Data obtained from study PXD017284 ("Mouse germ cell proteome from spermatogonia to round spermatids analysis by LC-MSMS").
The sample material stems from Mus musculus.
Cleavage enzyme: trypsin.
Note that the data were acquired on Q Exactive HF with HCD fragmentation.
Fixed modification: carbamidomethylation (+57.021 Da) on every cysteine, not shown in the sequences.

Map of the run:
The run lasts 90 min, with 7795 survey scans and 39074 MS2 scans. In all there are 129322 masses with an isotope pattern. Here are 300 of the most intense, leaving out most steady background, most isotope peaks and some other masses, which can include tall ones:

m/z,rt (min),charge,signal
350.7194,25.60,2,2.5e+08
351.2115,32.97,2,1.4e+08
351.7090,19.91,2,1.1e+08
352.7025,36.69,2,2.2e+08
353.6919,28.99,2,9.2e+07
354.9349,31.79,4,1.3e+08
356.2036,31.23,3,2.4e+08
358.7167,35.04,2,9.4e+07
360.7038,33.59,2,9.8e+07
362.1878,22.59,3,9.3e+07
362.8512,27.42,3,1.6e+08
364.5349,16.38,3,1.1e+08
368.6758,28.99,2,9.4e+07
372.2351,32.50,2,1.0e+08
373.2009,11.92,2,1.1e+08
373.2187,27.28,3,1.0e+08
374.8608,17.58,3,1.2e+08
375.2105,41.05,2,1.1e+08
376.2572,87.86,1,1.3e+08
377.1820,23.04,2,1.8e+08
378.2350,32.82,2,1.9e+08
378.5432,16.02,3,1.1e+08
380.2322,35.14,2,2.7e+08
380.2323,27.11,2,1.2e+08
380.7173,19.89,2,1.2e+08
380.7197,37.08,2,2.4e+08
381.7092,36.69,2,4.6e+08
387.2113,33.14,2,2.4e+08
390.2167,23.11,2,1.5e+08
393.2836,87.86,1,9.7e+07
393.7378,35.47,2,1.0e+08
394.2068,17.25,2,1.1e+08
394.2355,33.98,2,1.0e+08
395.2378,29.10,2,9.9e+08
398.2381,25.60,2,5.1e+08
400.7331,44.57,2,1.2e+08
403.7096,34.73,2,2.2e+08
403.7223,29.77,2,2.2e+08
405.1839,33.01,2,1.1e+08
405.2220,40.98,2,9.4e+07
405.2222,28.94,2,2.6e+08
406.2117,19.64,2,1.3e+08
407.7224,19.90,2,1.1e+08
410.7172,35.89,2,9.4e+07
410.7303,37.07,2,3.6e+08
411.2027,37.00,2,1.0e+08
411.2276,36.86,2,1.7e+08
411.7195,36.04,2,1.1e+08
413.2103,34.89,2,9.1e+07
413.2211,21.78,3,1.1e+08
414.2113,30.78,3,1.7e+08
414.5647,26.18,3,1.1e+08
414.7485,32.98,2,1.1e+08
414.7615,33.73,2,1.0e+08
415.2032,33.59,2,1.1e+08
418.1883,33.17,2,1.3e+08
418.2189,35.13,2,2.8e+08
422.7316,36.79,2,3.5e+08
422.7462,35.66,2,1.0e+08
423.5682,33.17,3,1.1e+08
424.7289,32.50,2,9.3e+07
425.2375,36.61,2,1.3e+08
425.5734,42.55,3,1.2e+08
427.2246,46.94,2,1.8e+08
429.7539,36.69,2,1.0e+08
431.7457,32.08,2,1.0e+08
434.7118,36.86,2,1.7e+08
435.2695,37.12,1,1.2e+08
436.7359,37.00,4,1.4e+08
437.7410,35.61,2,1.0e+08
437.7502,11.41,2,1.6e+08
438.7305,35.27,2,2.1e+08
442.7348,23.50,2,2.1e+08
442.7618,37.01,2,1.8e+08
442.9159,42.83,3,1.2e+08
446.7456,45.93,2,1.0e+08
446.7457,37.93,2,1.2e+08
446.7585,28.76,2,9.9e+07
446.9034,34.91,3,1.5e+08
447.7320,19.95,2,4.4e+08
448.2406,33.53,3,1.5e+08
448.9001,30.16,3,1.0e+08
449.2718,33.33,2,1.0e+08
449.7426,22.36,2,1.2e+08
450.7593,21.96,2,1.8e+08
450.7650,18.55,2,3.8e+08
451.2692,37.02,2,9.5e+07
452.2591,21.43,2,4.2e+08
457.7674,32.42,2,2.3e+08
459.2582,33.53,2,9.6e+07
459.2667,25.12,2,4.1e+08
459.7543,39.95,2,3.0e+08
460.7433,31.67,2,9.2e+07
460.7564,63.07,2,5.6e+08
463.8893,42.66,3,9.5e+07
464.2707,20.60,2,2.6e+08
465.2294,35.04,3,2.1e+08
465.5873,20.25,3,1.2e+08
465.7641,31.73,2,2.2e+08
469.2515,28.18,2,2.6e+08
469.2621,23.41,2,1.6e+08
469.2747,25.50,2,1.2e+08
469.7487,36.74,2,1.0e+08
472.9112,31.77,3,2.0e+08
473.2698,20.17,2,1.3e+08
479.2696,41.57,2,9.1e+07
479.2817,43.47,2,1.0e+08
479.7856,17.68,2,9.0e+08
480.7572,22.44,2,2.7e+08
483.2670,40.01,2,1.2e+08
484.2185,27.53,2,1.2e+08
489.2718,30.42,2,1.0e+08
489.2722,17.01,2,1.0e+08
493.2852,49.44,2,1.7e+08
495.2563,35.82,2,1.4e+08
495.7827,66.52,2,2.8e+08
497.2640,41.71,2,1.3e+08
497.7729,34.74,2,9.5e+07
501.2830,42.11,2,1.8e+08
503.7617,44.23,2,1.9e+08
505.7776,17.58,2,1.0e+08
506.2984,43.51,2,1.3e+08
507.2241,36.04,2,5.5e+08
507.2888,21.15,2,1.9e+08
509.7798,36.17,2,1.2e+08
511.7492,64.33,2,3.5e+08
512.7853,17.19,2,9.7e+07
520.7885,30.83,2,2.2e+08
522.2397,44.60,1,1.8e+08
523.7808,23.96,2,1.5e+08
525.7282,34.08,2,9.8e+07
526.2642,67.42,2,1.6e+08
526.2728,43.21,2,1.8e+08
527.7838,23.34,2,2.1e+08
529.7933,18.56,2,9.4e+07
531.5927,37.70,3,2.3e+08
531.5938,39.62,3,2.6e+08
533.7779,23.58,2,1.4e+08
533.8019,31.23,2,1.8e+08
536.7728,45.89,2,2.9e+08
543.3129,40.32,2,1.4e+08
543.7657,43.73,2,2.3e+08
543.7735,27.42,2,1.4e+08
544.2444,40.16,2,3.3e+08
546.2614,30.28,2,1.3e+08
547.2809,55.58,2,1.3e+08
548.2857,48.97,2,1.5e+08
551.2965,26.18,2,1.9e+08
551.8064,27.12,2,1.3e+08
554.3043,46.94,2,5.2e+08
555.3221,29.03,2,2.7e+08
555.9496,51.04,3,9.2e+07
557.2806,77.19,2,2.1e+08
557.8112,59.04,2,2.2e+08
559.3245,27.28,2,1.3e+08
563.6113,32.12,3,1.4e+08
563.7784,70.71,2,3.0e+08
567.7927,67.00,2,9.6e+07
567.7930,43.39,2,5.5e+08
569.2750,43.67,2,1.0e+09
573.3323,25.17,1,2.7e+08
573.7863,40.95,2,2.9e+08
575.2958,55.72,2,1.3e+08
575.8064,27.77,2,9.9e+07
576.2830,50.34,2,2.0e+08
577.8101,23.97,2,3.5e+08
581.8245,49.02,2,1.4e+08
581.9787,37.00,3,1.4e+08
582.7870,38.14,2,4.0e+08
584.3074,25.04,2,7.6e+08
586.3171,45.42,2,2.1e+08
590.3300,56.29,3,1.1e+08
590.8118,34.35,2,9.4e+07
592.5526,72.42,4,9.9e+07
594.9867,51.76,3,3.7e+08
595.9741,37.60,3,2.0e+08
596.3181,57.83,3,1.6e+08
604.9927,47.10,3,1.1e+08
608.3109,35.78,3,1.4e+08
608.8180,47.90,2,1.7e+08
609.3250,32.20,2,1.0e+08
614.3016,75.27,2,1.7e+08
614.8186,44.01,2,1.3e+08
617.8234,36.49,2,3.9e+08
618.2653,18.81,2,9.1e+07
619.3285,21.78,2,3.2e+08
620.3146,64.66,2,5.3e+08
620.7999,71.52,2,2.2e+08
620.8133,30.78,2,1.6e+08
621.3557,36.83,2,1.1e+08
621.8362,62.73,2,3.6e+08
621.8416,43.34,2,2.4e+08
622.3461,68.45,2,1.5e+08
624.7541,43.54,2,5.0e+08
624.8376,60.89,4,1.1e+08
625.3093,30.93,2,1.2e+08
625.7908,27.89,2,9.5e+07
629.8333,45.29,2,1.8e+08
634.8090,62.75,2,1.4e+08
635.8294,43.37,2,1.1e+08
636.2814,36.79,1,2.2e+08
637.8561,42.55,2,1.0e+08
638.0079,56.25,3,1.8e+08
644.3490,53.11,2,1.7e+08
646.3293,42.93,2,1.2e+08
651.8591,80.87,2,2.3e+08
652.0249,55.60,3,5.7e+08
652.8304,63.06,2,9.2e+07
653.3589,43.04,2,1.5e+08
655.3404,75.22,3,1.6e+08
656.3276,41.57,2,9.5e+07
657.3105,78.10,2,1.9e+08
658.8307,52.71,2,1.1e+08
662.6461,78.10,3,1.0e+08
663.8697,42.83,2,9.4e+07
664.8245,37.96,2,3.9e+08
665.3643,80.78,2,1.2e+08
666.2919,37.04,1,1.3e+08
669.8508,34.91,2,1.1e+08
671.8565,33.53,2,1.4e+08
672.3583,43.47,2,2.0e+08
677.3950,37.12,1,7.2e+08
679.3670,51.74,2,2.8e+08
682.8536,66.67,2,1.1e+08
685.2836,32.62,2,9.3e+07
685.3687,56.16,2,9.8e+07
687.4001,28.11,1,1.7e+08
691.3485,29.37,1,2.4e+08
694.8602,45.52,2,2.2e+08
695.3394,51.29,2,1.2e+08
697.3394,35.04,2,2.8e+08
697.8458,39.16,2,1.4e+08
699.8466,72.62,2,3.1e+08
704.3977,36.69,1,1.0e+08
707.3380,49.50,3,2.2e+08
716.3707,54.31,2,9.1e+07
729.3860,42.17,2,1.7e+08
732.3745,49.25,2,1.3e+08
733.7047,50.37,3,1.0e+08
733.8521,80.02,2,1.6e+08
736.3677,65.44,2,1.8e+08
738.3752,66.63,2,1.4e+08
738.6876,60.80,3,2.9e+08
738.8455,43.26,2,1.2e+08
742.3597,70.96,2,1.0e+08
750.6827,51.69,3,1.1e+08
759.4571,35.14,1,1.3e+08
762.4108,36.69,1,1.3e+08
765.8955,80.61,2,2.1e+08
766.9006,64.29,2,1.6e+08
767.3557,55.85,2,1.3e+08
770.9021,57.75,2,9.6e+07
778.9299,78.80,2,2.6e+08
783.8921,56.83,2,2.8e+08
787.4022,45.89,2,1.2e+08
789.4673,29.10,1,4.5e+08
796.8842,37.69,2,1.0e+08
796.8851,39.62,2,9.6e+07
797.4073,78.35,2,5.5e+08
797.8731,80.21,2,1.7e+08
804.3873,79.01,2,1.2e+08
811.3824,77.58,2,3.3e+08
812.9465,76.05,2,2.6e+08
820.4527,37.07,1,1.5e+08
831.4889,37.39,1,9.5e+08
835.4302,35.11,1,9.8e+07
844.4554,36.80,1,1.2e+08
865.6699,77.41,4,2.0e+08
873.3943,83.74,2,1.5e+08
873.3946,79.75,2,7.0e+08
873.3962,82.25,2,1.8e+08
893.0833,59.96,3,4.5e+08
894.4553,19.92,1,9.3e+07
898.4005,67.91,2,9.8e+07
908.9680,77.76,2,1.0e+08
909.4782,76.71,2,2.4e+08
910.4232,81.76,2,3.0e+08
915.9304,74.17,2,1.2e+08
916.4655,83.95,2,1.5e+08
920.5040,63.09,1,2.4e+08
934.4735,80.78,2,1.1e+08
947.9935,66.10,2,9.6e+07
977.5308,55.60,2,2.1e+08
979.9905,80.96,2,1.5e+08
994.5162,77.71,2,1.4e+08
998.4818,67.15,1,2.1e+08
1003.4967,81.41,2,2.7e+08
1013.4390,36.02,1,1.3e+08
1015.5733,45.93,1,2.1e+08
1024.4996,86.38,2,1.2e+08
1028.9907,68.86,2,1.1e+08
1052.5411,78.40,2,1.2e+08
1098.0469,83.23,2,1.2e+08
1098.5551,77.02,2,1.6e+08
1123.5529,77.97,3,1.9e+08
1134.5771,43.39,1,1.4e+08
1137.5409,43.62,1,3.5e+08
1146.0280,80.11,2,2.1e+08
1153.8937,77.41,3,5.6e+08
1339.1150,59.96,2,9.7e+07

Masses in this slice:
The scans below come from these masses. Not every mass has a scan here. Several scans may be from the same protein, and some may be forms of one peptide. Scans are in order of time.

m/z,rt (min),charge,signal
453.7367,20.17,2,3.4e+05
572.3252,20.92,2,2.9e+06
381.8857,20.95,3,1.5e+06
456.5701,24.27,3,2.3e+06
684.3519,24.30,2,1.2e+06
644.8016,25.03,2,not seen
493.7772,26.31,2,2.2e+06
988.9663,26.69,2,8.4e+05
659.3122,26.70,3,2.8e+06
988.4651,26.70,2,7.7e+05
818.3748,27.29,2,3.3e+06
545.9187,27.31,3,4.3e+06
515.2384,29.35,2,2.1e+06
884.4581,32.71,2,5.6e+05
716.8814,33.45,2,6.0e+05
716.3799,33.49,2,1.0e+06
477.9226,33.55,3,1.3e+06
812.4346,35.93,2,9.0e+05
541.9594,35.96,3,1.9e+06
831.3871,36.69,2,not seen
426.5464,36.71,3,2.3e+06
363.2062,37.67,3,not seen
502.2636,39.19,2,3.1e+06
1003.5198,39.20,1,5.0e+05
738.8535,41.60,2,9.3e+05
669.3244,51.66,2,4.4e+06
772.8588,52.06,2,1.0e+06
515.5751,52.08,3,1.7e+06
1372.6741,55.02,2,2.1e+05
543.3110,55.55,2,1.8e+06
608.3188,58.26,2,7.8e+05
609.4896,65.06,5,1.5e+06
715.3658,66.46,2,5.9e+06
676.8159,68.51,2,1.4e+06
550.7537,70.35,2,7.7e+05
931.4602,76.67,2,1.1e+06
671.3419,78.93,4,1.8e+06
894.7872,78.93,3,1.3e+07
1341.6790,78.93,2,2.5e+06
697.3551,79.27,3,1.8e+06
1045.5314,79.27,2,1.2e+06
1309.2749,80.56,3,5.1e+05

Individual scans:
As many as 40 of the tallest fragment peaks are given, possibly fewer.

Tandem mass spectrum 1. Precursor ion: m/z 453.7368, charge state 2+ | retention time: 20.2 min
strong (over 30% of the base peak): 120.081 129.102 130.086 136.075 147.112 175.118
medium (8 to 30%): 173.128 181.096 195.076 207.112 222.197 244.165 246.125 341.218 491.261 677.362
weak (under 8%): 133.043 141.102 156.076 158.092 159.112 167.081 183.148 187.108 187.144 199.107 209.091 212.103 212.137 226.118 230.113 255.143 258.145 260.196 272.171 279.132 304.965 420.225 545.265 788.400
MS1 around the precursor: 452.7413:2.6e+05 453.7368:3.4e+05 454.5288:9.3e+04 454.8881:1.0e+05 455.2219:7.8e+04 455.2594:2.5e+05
Shortlist:
1. TQSVACIK (secure)
From: Conserved oligomeric Golgi complex subunit 1 (Cog1, Q9Z160)
Identified fragments: 129.102 y(1)-H2O, 130.086 y(1)-NH3, 133.043 C(cam) immonium, 147.112 y(1), 212.103 b(2)-H2O, 230.113 b(2), 258.145 int SVA, 260.196 y(2), 420.225 y(3), 491.261 y(4), 677.362 y(6), 788.400 y(7)-NH3

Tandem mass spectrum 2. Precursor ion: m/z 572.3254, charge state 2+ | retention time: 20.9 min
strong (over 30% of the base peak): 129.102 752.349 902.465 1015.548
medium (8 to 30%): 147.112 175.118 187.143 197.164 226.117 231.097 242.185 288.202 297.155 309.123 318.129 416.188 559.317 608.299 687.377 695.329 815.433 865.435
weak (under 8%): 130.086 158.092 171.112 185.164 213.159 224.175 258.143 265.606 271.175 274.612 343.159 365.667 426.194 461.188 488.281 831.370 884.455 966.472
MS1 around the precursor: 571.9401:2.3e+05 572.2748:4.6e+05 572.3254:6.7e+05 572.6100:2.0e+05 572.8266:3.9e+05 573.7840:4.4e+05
Shortlist:
1. KLSQQAAELR (secure)
From: Golgin subfamily A member 4 (Golga4, Q91VW5)
Identified fragments: 158.092 y(1)-NH3, 175.118 y(1), 224.175 b(2)-H2O, 242.185 b(2), 271.175 y(2)-NH3, 288.202 y(2), 488.281 y(4), 559.317 y(5), 687.377 y(6), 815.433 y(7), 884.455 y(8)-H2O, 902.465 y(8), 1015.548 y(9)
Probable second peptide in the scan: HADHSSLTLGSGSSTTR [z=3] - 461.188 b(4), 608.299 y(6), 695.329 y(7), 752.349 y(8), 865.435 y(9)

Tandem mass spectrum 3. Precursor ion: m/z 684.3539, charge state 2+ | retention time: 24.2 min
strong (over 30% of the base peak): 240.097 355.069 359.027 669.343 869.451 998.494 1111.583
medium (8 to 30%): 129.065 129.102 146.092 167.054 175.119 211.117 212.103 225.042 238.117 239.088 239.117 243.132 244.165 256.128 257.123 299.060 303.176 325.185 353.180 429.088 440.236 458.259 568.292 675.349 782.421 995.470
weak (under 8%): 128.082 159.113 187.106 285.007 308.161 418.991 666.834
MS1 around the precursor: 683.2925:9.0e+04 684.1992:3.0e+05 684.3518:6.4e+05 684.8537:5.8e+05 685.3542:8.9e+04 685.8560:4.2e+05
Shortlist:
1. QQIESLTGAHQR (secure)
From: Golgin subfamily A member 4 (Golga4, Q91VW5)
Identified fragments: 129.065 int GA, 175.119 y(1), 239.117 b(2)-H2O, 240.097 b(2)-NH3, 243.132 int IE, 257.123 b(2), 303.176 y(2), 353.180 b(3)-NH3, 440.236 y(3), 568.292 y(5), 669.343 y(6), 675.349 precursor-H2O++, 782.421 y(7), 869.451 y(8), 998.494 y(9), 1111.583 y(10)

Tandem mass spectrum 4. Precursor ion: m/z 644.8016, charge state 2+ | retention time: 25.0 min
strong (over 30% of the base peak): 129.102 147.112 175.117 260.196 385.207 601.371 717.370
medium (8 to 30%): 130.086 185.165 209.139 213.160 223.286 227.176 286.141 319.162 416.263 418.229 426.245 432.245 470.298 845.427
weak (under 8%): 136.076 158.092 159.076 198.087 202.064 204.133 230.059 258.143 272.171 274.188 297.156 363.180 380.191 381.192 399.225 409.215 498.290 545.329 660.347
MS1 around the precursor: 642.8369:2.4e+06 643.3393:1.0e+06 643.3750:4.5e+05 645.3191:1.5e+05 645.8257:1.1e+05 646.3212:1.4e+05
Shortlist:
1. TGGGGNQGSFPGPR (secure)
From: Leucine zipper putative tumor suppressor 3 (Lzts3, A2AHG0)
Identified fragments: 158.092 y(1)-NH3, 159.076 b(2), 175.117 y(1), 198.087 b(3)-H2O, 272.171 y(2), 409.215 y(4)-NH3, 426.245 y(4), 660.347 y(6), 717.370 y(7), 845.427 y(8)

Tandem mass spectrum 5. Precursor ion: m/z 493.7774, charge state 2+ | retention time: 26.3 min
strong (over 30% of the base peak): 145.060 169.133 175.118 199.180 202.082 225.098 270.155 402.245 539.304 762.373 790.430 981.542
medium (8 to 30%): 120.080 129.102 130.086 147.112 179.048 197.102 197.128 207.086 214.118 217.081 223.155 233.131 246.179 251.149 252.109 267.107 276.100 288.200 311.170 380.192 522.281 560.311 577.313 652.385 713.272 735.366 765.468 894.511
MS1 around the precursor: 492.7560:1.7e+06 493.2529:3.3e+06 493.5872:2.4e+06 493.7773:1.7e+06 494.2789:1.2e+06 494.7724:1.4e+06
Shortlist:
1. PVNVTTEVK (secure)
From: Elongation factor 1-alpha 1 (Eef1a1, P10126)
Identified fragments: 129.102 y(1)-H2O, 130.086 y(1)-NH3, 147.112 y(1), 169.133 a(2), 197.128 b(2), 246.179 y(2), 311.170 b(3), 577.313 y(5), 790.430 y(7)

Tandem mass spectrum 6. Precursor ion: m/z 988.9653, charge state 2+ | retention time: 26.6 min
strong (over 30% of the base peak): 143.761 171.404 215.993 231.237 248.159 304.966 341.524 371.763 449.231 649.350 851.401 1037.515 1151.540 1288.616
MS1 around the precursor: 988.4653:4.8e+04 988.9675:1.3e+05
Shortlist:
1. QGSNSTLHNSVSDTVNSTK at M+1 (probable)
From: Host cell factor 2 (Hcfc2, Q9D968)
Identified fragments: 248.159 y(2), 449.231 y(4), 649.350 y(6), 851.401 y(8), 1037.515 y(10), 1151.540 y(11), 1288.616 y(12)

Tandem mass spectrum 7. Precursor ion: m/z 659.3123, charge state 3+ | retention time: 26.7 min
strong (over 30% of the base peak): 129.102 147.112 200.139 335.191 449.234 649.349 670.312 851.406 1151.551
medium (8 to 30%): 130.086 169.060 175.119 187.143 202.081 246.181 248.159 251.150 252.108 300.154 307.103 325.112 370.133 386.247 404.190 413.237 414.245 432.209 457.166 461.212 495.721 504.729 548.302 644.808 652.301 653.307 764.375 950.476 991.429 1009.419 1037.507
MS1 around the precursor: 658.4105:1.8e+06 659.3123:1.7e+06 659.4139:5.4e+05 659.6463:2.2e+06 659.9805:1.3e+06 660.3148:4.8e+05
Shortlist:
1. QGSNSTLHNSVSDTVNSTK (secure)
From: Host cell factor 2 (Hcfc2, Q9D968)
Identified fragments: 129.102 y(1)-H2O, 130.086 y(1)-NH3, 147.112 y(1), 169.060 b(2)-NH3, 202.081 int SN, 248.159 y(2), 251.150 int LH, 252.108 int HN, 335.191 y(3), 370.133 b(4)-NH3, 404.190 b(8)-H2O++, 432.209 y(4)-NH3, 449.234 y(4), 457.166 b(5)-NH3, 461.212 b(9)-H2O++, 504.729 b(10)-H2O++, 548.302 y(5), 644.808 y(12)++, 649.349 y(6), 653.307 precursor-H2O+++, 670.312 b(7)-H2O, 764.375 y(7), 851.406 y(8), 950.476 y(9), 1037.507 y(10), 1151.551 y(11)

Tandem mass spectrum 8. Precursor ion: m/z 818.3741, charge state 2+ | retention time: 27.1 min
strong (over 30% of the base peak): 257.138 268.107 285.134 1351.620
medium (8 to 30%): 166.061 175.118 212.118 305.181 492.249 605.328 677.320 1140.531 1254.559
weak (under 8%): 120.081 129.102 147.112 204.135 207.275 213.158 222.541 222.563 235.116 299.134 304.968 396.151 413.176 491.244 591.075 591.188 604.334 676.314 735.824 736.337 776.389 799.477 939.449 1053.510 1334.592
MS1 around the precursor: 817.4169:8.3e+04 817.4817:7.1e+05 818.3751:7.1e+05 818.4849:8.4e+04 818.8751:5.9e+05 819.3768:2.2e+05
Shortlist:
1. FHPNSNYVATGSADR (secure)
From: a variant or close relative of Transcription initiation factor TFIID subunit 5 (Taf5, Q8C092)
Identified fragments: 120.081 F immonium, 175.118 y(1), 235.116 int HP, 257.138 a(2), 285.134 b(2), 299.134 int PNS, 413.176 int PNSN, 676.314 y(13)++, 677.320 y(7), 736.337 y(14)-NH3++, 776.389 y(8), 939.449 y(9), 1140.531 y(11), 1254.559 y(12), 1334.592 y(13)-NH3, 1351.620 y(13)

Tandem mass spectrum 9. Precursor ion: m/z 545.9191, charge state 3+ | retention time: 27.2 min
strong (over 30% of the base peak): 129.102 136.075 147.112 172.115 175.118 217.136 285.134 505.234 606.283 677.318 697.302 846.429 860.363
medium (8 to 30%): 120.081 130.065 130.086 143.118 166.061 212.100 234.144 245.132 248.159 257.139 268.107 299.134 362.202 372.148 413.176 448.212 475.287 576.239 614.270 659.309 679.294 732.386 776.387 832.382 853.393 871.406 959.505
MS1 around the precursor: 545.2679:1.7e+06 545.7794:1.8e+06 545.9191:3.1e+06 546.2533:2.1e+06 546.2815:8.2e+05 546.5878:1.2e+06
The same neutral mass as scan 8, in a different charge state and at about the same time. Shared peaks include scan 8's b(2), y(1), y(7) and y(8).
Shortlist:
1. FHPNSNYVATGSADR (secure)
From: a variant or close relative of Transcription initiation factor TFIID subunit 5 (Taf5, Q8C092)
Identified fragments: 120.081 F immonium, 136.075 Y immonium, 175.118 y(1), 212.100 int PN, 257.139 a(2), 285.134 b(2), 299.134 int PNS, 413.176 int PNSN, 448.212 y(4), 505.234 y(5), 576.239 int PNSNY, 606.283 y(6), 659.309 y(7)-H2O, 677.318 y(7), 679.294 b(6)-H2O, 697.302 b(6), 776.387 y(8), 860.363 b(7)

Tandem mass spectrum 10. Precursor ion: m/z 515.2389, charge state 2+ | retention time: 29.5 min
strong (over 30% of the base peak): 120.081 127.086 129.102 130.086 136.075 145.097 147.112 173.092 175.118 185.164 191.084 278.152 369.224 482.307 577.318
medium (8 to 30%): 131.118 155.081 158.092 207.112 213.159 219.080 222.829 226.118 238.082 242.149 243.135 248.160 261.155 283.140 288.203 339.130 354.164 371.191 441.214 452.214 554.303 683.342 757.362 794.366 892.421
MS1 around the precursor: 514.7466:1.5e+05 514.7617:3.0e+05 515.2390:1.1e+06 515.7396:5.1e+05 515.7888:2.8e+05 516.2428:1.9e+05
Shortlist:
1. M(+15.99)AQELYMK (secure)
From: Eukaryotic translation initiation factor 3 subunit B (Eif3b, Q8JZQ9)
Identified fragments: 129.102 y(1)-H2O, 130.086 y(1)-NH3, 136.075 Y immonium, 147.112 y(1), 155.081 b(2)-CH4SO, 191.084 a(2), 219.080 b(2), 278.152 y(2), 283.140 b(3)-CH4SO, 371.191 int QEL, 441.214 y(3), 554.303 y(4), 683.342 y(5), 794.366 y(6)-NH3

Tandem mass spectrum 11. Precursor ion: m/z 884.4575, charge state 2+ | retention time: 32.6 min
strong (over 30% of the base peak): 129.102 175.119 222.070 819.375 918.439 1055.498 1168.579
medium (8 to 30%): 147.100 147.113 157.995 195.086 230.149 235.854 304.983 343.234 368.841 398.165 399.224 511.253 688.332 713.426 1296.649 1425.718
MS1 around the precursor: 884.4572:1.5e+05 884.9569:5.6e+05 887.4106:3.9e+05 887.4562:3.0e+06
Shortlist:
1. TKLEQLHVMQEQQR (secure)
From: SCY1-like protein 2 (Scyl2, Q8CFE4)
Identified fragments: 175.119 y(1), 230.149 b(2), 343.234 b(3), 688.332 y(5), 713.426 b(6), 819.375 y(6), 918.439 y(7), 1055.498 y(8), 1168.579 y(9), 1296.649 y(10), 1425.718 y(11)

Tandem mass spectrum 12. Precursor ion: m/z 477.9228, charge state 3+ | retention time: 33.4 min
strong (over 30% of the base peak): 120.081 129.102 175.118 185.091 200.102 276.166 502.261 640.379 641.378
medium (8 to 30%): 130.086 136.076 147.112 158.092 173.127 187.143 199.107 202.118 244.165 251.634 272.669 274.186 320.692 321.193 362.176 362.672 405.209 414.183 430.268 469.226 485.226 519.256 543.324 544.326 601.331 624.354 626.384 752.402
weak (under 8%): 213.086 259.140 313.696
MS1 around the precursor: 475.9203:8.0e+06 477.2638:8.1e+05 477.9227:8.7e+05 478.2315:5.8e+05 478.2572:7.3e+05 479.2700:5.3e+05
Shortlist:
1. FKQDIAQVPETR (secure)
From: Zinc finger protein 655 (Znf655, Q9CZP3)
Identified fragments: 120.081 F immonium, 158.092 y(1)-NH3, 175.118 y(1), 251.634 y(4)++, 259.140 b(2)-NH3, 276.166 b(2), 405.209 y(3), 502.261 y(4), 519.256 b(4), 601.331 y(5)

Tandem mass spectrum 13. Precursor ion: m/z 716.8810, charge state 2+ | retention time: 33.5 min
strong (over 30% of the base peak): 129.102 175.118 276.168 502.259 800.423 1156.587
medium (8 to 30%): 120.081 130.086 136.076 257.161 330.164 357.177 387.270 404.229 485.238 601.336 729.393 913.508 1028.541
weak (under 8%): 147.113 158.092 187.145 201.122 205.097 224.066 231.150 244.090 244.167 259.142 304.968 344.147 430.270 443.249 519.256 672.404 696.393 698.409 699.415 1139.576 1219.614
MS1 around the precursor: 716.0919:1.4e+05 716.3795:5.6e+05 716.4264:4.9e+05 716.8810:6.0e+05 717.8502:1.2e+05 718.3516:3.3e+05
Shortlist:
1. FKQDIAQVPETR at M+1 (secure)
From: Zinc finger protein 655 (Znf655, Q9CZP3)
Identified fragments: 120.081 F immonium, 158.092 y(1)-NH3, 175.118 y(1), 244.090 int QD, 257.161 int KQ, 259.142 b(2)-NH3, 276.168 b(2), 357.177 int QDI, 404.229 b(3), 485.238 y(4)-NH3, 502.259 y(4), 519.256 b(4), 601.336 y(5), 729.393 y(6), 800.423 y(7), 913.508 y(8), 1028.541 y(9), 1139.576 b(10)-NH3, 1156.587 b(10)

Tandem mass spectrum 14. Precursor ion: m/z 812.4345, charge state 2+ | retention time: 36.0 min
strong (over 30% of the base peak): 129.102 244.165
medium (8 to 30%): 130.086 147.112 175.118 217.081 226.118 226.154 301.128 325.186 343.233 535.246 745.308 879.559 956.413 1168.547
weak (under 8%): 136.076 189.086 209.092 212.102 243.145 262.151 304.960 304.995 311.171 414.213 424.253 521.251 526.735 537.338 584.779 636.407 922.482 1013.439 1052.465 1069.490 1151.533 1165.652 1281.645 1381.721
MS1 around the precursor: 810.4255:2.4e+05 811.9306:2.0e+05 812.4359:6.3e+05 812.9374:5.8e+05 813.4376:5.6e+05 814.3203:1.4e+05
Shortlist:
1. SENKGNDPNIVIVPK (secure)
From: Protein PRRC2B (Prrc2b, Q7TPM1)
Identified fragments: 129.102 y(1)-H2O, 130.086 y(1)-NH3, 147.112 y(1), 189.086 a(2), 212.102 int PN, 217.081 b(2), 226.154 y(2)-H2O, 243.145 int NK, 244.165 y(2), 325.186 int PNI, 343.233 y(3), 424.253 int PNIV, 526.735 b(10)-NH3++, 535.246 b(10)++, 537.338 int PNIVI, 584.779 b(11)++, 636.407 int PNIVIV, 745.308 b(7), 879.559 y(8), 956.413 b(9), 1052.465 b(10)-NH3, 1069.490 b(10), 1151.533 b(11)-NH3, 1165.652 y(11), 1168.547 b(11), 1281.645 b(12)

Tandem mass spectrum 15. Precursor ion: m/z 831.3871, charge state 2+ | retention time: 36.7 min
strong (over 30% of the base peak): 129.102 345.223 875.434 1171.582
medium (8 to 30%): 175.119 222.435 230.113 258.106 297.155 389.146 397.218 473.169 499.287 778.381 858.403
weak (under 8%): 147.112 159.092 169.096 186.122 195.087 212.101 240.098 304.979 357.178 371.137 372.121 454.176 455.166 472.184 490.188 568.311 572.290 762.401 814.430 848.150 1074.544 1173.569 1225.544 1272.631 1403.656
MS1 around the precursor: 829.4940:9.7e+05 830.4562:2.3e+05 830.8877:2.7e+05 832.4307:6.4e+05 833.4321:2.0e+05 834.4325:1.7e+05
Shortlist:
1. QEMTPAQPPGSSFQR at M+1 (secure)
From: Coiled-coil domain-containing protein 137 (Ccdc137, Q8R0K4)
Identified fragments: 169.096 int PA, 175.119 y(1), 230.113 a(2), 240.098 b(2)-H2O, 258.106 b(2), 297.155 int PAQ, 371.137 b(3)-H2O, 372.121 b(3)-NH3, 389.146 b(3), 472.184 b(4)-H2O, 473.169 b(4)-NH3, 490.188 b(4), 778.381 y(7), 858.403 y(8)-NH3, 875.434 y(8), 1074.544 y(10), 1171.582 y(11), 1272.631 y(12), 1403.656 y(13)

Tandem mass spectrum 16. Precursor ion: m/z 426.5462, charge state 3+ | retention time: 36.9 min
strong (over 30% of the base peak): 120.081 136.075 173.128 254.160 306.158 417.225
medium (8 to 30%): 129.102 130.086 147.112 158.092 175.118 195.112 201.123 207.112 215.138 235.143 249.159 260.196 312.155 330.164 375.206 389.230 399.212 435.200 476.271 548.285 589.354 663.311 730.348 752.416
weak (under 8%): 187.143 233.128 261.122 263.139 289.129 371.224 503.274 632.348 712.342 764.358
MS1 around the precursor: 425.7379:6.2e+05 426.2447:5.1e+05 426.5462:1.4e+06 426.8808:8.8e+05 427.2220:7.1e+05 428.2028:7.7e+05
Shortlist:
1. RPYPTDLEMR (secure)
From: Mediator of RNA polymerase II transcription subunit 4 (Med4, Q9CQA5)
Identified fragments: 136.075 Y immonium, 158.092 y(1)-NH3, 175.118 y(1), 233.128 int PY-CO, 254.160 b(2), 261.122 int PY, 289.129 y(2)-NH3, 306.158 y(2), 312.155 int TDL-H2O, 330.164 int TDL, 389.230 a(3), 399.212 b(3)-H2O, 417.225 b(3), 435.200 y(3), 548.285 y(4), 663.311 y(5), 712.342 b(6)-H2O, 730.348 b(6), 764.358 y(6)

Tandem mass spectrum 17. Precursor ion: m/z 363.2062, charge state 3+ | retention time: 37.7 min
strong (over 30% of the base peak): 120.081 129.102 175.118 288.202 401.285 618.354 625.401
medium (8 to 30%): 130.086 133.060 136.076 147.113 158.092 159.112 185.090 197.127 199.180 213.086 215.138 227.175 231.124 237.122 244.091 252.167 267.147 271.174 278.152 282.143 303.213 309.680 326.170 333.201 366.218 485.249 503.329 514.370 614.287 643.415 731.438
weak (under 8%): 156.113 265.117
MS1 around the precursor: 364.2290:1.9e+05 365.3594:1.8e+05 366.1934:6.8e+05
Shortlist:
1. DQIIDSLKR (secure)
From: SCY1-like protein 2 (Scyl2, Q8CFE4)
Identified fragments: 158.092 y(1)-NH3, 175.118 y(1), 244.091 b(2), 252.167 y(4)++, 303.213 y(2), 309.680 y(5)++, 366.218 y(6)++, 503.329 y(4), 618.354 y(5), 731.438 y(6)

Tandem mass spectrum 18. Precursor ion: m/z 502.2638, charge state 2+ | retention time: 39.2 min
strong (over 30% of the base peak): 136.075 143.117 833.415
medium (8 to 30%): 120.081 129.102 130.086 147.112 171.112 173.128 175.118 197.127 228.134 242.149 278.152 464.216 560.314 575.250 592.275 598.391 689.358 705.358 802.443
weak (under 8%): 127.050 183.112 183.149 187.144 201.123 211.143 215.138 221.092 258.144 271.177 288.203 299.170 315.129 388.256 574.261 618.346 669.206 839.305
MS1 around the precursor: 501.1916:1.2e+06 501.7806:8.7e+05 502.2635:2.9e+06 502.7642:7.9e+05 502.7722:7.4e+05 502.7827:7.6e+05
Shortlist:
1. GIGALQGEMK (secure)
From: Conserved oligomeric Golgi complex subunit 1 (Cog1, Q9Z160)
Identified fragments: 129.102 y(1)-H2O, 130.086 y(1)-NH3, 143.117 a(2), 147.112 y(1), 171.112 b(2), 228.134 b(3), 242.149 int LQ, 271.177 a(4), 278.152 y(2), 299.170 b(4), 315.129 int QGE, 464.216 y(4), 574.261 y(5)-H2O, 575.250 y(5)-NH3, 592.275 y(5), 705.358 y(6), 833.415 y(8)

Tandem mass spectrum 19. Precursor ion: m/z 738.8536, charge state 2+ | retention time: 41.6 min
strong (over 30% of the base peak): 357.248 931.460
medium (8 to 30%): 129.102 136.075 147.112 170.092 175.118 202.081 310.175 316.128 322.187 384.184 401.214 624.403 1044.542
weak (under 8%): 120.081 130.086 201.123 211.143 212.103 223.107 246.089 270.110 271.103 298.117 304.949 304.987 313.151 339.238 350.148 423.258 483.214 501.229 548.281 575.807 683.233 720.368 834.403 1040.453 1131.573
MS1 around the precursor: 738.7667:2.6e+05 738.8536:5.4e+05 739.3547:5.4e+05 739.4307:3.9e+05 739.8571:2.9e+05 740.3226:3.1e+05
Shortlist:
1. GSSNSLPSQAFPER (secure)
From: Dynamin-binding protein (Dnmbp, Q6TXD4)
Identified fragments: 120.081 F immonium, 175.118 y(1), 201.123 int SL, 202.081 int SN, 211.143 int LP, 313.151 int PSQ, 384.184 y(3)-NH3, 401.214 y(3), 548.281 y(4), 834.403 y(7), 931.460 y(8), 1044.542 y(9), 1131.573 y(10)

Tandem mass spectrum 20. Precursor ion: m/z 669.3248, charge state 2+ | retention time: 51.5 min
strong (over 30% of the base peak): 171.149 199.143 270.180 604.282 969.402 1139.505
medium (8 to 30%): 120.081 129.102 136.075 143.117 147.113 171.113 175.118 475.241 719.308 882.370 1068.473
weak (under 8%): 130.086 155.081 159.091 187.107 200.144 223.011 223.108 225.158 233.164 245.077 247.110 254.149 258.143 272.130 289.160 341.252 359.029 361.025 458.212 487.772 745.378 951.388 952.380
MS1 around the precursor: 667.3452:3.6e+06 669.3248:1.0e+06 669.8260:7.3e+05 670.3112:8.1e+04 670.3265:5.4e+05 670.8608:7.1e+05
Shortlist:
1. VVAVSYDEWNR (secure)
From: Glycogen debranching enzyme (Agl, F8VPN4)
Identified fragments: 136.075 Y immonium, 143.117 int VA-CO, 159.091 W immonium, 171.113 int VA, 171.149 a(2), 175.118 y(1), 187.107 int VS, 199.143 b(2), 245.077 int DE, 258.143 int AVS, 270.180 b(3), 289.160 y(2), 458.212 y(3)-NH3, 475.241 y(3), 604.282 y(4), 719.308 y(5), 882.370 y(6), 951.388 y(7)-H2O, 952.380 y(7)-NH3, 969.402 y(7), 1068.473 y(8), 1139.505 y(9)

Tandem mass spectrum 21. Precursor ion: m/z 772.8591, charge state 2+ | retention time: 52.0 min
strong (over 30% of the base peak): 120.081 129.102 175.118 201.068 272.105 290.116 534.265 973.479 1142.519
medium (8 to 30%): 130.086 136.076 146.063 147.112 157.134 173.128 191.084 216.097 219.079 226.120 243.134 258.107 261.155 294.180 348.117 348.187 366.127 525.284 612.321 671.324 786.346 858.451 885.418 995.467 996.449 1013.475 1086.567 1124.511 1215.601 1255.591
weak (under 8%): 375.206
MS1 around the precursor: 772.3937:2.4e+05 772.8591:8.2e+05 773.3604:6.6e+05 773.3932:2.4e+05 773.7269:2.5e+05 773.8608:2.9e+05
Shortlist:
1. MSALEQVDHWSNK (secure)
From: Golgin subfamily A member 4 (Golga4, Q91VW5)
Identified fragments: 129.102 y(1)-H2O, 130.086 y(1)-NH3, 147.112 y(1), 191.084 a(2), 201.068 b(2)-H2O, 219.079 b(2), 243.134 int LE, 258.107 int EQ, 261.155 y(2), 272.105 b(3)-H2O, 290.116 b(3), 348.187 y(3), 534.265 y(4), 671.324 y(5), 786.346 y(6), 885.418 y(7), 995.467 y(8)-H2O, 996.449 y(8)-NH3, 1013.475 y(8), 1124.511 y(9)-H2O, 1142.519 y(9), 1255.591 y(10)
Probable second peptide in the scan: LSQELDFVSHNVR [z=2] - 175.118 y(1), 525.284 y(4), 612.321 y(5), 858.451 y(7), 973.479 y(8), 1086.567 y(9), 1215.601 y(10)

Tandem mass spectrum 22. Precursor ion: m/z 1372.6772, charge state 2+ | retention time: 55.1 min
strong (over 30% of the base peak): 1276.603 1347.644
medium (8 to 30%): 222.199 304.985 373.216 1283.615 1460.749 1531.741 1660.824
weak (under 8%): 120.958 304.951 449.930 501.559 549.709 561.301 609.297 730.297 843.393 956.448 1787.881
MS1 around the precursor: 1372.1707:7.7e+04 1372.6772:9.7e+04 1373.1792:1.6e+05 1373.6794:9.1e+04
Shortlist:
1. ISEEQQQLQQALAPAQASSSSSTPTR at M+1 (probable)
From: Golgin subfamily A member 4 (Golga4, Q91VW5)
Identified fragments: 373.216 y(3), 561.301 y(5), 843.393 b(7), 1276.603 y(13), 1283.615 b(11), 1347.644 y(14), 1460.749 y(15), 1531.741 y(16), 1787.881 y(18)

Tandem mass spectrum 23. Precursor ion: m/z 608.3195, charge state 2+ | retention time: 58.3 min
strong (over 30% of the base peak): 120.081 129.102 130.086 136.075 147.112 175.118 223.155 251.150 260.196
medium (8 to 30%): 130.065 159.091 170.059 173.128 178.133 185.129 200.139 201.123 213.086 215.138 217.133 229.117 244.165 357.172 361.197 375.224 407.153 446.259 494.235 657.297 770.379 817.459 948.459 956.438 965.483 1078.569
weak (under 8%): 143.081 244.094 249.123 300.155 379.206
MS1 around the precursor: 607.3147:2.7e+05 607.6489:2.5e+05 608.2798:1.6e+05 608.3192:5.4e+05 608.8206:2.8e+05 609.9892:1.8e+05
Shortlist:
1. HLQDYLADLK (secure)
From: Dynamin-binding protein (Dnmbp, Q6TXD4)
Identified fragments: 129.102 y(1)-H2O, 130.086 y(1)-NH3, 136.075 Y immonium, 147.112 y(1), 185.129 int LA, 201.123 int DL-CO, 223.155 a(2), 229.117 int DL, 244.094 int QD, 251.150 b(2), 260.196 y(2), 300.155 int LAD, 357.172 int LQD, 361.197 b(3)-H2O, 375.224 y(3), 379.206 b(3), 407.153 int QDY, 446.259 y(4), 494.235 b(4), 657.297 b(5), 770.379 b(6), 948.459 y(8)-NH3, 956.438 b(8), 965.483 y(8), 1078.569 y(9)

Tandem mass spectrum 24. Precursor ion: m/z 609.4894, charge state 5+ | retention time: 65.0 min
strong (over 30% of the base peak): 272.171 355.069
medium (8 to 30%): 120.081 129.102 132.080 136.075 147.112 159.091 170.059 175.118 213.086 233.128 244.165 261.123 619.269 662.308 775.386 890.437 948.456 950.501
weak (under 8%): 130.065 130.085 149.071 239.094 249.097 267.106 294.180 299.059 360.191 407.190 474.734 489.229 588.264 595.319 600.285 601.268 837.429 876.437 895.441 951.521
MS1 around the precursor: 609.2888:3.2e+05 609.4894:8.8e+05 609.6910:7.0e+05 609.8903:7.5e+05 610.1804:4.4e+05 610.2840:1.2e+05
Shortlist: no peptide assigned

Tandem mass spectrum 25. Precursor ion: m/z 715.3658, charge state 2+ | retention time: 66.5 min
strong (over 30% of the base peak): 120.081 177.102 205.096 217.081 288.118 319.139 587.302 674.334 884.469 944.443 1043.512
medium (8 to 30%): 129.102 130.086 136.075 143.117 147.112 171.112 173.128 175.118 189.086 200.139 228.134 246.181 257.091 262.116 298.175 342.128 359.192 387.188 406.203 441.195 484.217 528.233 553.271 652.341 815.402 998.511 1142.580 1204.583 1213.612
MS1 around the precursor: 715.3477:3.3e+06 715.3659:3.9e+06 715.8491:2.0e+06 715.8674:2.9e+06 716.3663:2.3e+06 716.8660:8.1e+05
Shortlist:
1. GFNLNPLSPDEVK (secure)
From: p53 and DNA damage-regulated protein 1 (Pdrg1, P59048)
Identified fragments: 120.081 F immonium, 129.102 y(1)-H2O, 130.086 y(1)-NH3, 147.112 y(1), 177.102 a(2), 205.096 b(2), 246.181 y(2), 298.175 int PLS, 319.139 b(3), 342.128 int PDE, 441.195 int PDEV, 587.302 y(5), 674.334 y(6), 884.469 y(8), 998.511 y(9)
Probable second peptide in the scan: SEAVVEYVFSGSR [z=2] - 175.118 y(1), 217.081 b(2), 288.118 b(3), 387.188 b(4), 406.203 y(4), 553.271 y(5), 652.341 y(6), 815.402 y(7), 944.443 y(8), 1043.512 y(9), 1142.580 y(10), 1213.612 y(11)

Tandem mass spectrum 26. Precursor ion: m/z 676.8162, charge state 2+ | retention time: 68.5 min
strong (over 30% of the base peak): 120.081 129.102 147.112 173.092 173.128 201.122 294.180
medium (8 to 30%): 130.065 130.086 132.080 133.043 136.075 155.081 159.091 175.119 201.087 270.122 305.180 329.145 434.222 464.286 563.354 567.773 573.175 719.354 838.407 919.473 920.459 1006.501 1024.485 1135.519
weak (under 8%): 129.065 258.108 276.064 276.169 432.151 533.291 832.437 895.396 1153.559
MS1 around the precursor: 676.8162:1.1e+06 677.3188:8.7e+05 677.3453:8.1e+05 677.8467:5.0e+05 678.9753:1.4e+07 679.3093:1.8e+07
Shortlist:
1. AEQWCDVGIFK (secure)
From: Host cell factor 2 (Hcfc2, Q9D968)
Identified fragments: 120.081 F immonium, 129.102 y(1)-H2O, 130.086 y(1)-NH3, 133.043 C(cam) immonium, 147.112 y(1), 159.091 W immonium, 173.092 a(2), 201.087 b(2), 258.108 int EQ, 276.064 int CD, 276.169 y(2)-H2O, 294.180 y(2), 329.145 b(3), 432.151 int CDVG, 464.286 y(4), 563.354 y(5), 567.773 y(9)-H2O++, 838.407 y(7), 1024.485 y(8), 1135.519 y(9)-NH3

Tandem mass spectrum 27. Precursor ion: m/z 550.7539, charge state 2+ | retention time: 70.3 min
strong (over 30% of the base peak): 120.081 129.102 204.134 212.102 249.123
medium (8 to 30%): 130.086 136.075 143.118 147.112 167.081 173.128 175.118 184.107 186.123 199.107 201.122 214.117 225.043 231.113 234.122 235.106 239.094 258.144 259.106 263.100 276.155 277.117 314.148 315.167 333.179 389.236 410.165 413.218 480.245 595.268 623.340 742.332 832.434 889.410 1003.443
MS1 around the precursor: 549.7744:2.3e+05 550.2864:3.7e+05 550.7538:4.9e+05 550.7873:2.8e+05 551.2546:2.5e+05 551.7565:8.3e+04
Shortlist:
1. PNFFDFEGK (secure)
From: Acyl-CoA-binding domain-containing protein 6 (Acbd6, Q9D061)
Identified fragments: 120.081 F immonium, 129.102 y(1)-H2O, 130.086 y(1)-NH3, 147.112 y(1), 184.107 a(2), 186.123 y(2)-H2O, 204.134 y(2), 212.102 b(2), 235.106 int FD-CO, 249.123 int FE-CO, 259.106 int FE-H2O, 263.100 int FD, 277.117 int FE, 315.167 y(3)-H2O, 333.179 y(3), 480.245 y(4), 595.268 y(5), 742.332 y(6), 889.410 y(7), 1003.443 y(8)

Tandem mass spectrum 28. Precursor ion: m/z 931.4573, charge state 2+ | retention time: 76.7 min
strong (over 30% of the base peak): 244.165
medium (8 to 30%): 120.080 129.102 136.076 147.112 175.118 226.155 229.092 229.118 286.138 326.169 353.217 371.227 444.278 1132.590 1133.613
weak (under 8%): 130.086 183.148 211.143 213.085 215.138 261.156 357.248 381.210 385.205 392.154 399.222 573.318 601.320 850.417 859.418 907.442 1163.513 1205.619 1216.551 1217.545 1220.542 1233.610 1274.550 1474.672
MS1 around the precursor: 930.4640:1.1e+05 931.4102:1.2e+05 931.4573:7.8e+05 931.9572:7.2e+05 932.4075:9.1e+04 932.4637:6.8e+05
Shortlist:
1. NNYEALN(+0.98)SQLLDELPK (uncertain)
2. NNYEALNSQ(+0.98)LLDELPK (outside chance)
From: Dynamin-binding protein (Dnmbp, Q6TXD4), if the peptide is right
Identified fragments (best match): 129.102 y(1)-H2O, 130.086 y(1)-NH3, 136.076 Y immonium, 147.112 y(1), 226.155 y(2)-H2O, 229.092 b(2), 244.165 y(2), 357.248 y(3), 392.154 b(3), 601.320 y(5)

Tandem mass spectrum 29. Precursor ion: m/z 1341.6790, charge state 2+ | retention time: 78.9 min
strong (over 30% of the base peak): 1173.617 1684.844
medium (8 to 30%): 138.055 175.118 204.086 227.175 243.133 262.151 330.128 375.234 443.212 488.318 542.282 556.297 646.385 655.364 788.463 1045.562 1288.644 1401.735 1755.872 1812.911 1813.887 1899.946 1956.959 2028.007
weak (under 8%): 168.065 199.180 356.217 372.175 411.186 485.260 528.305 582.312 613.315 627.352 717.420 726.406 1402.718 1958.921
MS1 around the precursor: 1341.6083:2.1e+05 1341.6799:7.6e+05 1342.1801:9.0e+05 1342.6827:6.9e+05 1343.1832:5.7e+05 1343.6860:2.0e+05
Shortlist:
1. LLEEAVAGSGAPGELDGAGAEAASALLSR (secure)
From: Transcription initiation factor TFIID subunit 5 (Taf5, Q8C092)
Identified fragments: 175.118 y(1), 199.180 a(2), 227.175 b(2), 243.133 int LE, 262.151 y(2), 330.128 int EEA, 356.217 b(3), 372.175 int LEE, 375.234 y(3), 443.212 int LEEA, 485.260 b(4), 488.318 y(4), 528.305 a(5), 556.297 b(5), 646.385 y(6), 655.364 b(6), 717.420 y(7), 726.406 b(7), 788.463 y(8), 1045.562 y(11), 1173.617 y(13), 1288.644 y(14), 1401.735 y(15), 1684.844 y(18), 1755.872 y(19), 1812.911 y(20), 1899.946 y(21), 1956.959 y(22), 2028.007 y(23)

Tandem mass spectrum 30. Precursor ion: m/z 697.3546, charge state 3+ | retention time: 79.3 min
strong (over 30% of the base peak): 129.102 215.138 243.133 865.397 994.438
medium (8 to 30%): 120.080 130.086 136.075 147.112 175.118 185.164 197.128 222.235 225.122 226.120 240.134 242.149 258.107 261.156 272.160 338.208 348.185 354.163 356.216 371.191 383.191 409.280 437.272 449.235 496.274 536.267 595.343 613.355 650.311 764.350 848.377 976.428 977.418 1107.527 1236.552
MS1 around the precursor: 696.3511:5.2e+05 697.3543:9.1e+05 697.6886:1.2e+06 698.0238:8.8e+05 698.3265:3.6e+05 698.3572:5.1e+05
Shortlist:
1. ELLVSALQELETNNSTSNK (secure)
From: Conserved oligomeric Golgi complex subunit 1 (Cog1, Q9Z160)
Identified fragments: 129.102 y(1)-H2O, 130.086 y(1)-NH3, 147.112 y(1), 215.138 a(2), 225.122 y(4)++, 242.149 int LQ, 243.133 b(2), 258.107 int QE, 261.156 y(2), 272.160 int SAL, 338.208 b(3)-H2O, 348.185 y(3), 356.216 b(3), 371.191 int LQE, 437.272 b(4)-H2O, 449.235 y(4), 536.267 y(5), 595.343 b(6)-H2O, 613.355 b(6), 650.311 y(6), 764.350 y(7), 848.377 y(8)-NH3, 865.397 y(8), 976.428 y(9)-H2O, 977.418 y(9)-NH3, 994.438 y(9), 1107.527 y(10), 1236.552 y(11)

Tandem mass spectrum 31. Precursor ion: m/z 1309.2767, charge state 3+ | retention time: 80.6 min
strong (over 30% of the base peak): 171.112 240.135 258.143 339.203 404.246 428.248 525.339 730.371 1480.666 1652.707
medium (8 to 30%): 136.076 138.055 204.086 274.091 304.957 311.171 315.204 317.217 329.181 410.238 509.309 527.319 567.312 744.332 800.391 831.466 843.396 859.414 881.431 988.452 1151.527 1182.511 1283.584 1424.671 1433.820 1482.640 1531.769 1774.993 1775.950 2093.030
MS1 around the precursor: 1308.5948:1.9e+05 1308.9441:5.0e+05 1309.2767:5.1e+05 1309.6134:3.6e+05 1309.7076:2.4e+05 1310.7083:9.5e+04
Shortlist:
1. VASVAVEDQPDVSAVLSAYNQQGDPTMYEEYYSGLK at M+2 (probable)
From: Transcription initiation factor TFIID subunit 5 (Taf5, Q8C092)
Identified fragments: 136.076 Y immonium, 171.112 b(2), 240.135 b(3)-H2O, 258.143 b(3), 317.217 y(3), 329.181 int ASVA, 339.203 b(4)-H2O, 404.246 y(4), 410.238 b(5)-H2O, 428.248 b(5), 509.309 b(6)-H2O, 527.319 b(6), 567.312 y(5), 730.371 y(6), 859.414 y(7), 881.431 b(9)-H2O, 988.452 y(8), 1151.527 y(9), 1480.666 y(12), 1652.707 y(14)

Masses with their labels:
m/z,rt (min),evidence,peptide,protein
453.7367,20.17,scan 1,TQSVACIK,Cog1
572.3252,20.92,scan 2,KLSQQAAELR,Golga4
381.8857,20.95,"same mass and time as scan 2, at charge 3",KLSQQAAELR,Golga4
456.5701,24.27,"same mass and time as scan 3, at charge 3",QQIESLTGAHQR,Golga4
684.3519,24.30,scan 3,QQIESLTGAHQR,Golga4
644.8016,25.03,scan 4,TGGGGNQGSFPGPR,Lzts3
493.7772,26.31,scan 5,PVNVTTEVK,Eef1a1
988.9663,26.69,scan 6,QGSNSTLHNSVSDTVNSTK at M+1,Hcfc2
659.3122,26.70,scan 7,QGSNSTLHNSVSDTVNSTK,Hcfc2
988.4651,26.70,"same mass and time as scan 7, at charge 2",QGSNSTLHNSVSDTVNSTK,Hcfc2
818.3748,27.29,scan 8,FHPNSNYVATGSADR,a variant or close relative of Taf5
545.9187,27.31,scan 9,FHPNSNYVATGSADR,a variant or close relative of Taf5
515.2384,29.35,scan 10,M(+15.99)AQELYMK,Eif3b
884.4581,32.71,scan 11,TKLEQLHVMQEQQR,Scyl2
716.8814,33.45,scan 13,FKQDIAQVPETR at M+1,Znf655
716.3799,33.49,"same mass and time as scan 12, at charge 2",FKQDIAQVPETR,Znf655
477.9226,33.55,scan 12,FKQDIAQVPETR,Znf655
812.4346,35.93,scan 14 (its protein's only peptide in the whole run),SENKGNDPNIVIVPK,Prrc2b (rests on one peptide)
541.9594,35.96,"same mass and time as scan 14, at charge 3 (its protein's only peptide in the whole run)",SENKGNDPNIVIVPK,Prrc2b (rests on one peptide)
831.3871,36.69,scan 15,QEMTPAQPPGSSFQR at M+1,Ccdc137
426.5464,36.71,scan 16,RPYPTDLEMR,Med4
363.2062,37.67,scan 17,DQIIDSLKR,Scyl2
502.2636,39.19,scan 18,GIGALQGEMK,Cog1
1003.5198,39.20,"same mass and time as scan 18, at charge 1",GIGALQGEMK,Cog1
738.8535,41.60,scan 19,GSSNSLPSQAFPER,Dnmbp
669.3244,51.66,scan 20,VVAVSYDEWNR,Agl
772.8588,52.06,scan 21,MSALEQVDHWSNK,Golga4
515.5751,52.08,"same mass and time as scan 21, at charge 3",MSALEQVDHWSNK,Golga4
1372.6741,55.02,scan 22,ISEEQQQLQQALAPAQASSSSSTPTR at M+1,Golga4
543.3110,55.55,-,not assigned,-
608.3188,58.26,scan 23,HLQDYLADLK,Dnmbp
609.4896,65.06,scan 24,not assigned,-
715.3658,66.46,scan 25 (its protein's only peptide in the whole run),GFNLNPLSPDEVK,Pdrg1 (rests on one peptide)
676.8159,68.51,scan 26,AEQWCDVGIFK,Hcfc2
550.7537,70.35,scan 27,PNFFDFEGK,Acbd6
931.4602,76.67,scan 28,NNYEALN(+0.98)SQLLDELPK (uncertain),"Dnmbp, if the peptide is right"
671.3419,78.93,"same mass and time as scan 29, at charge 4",LLEEAVAGSGAPGELDGAGAEAASALLSR,Taf5
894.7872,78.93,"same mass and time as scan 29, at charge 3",LLEEAVAGSGAPGELDGAGAEAASALLSR,Taf5
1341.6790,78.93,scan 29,LLEEAVAGSGAPGELDGAGAEAASALLSR,Taf5
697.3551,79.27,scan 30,ELLVSALQELETNNSTSNK,Cog1
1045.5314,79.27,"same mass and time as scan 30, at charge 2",ELLVSALQELETNNSTSNK,Cog1
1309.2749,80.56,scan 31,VASVAVEDQPDVSAVLSAYNQQGDPTMYEEYYSGLK at M+2,Taf5

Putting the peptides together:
- Scans 1, 18 and 30: 3 peptides of Conserved oligomeric Golgi complex subunit 1 (Cog1, Q9Z160). These scans cover residues 306-315, 442-460 and 570-577 of its 980 residues.
- Scans 2, 3, 21 and 22: 4 peptides of Golgin subfamily A member 4 (Golga4, Q91VW5). These scans cover residues 9-34, 1042-1053, 1065-1074 and 1444-1456 of its 2238 residues.
- Scans 6, 7 and 26: 2 peptides of Host cell factor 2 (Hcfc2, Q9D968). These scans cover residues 419-437 and 524-534 of its 722 residues.
- Scans 8, 9, 29 and 31: 3 peptides of Transcription initiation factor TFIID subunit 5 (Taf5, Q8C092) or of its close relatives.
- Scans 11 and 17: 2 peptides of SCY1-like protein 2 (Scyl2, Q8CFE4). These scans cover residues 80-88 and 608-621 of its 930 residues.
- Scans 19 and 23: 2 peptides of Dynamin-binding protein (Dnmbp, Q6TXD4). These scans cover residues 590-603 and 901-910 of its 1580 residues. Scan 28 may belong here too.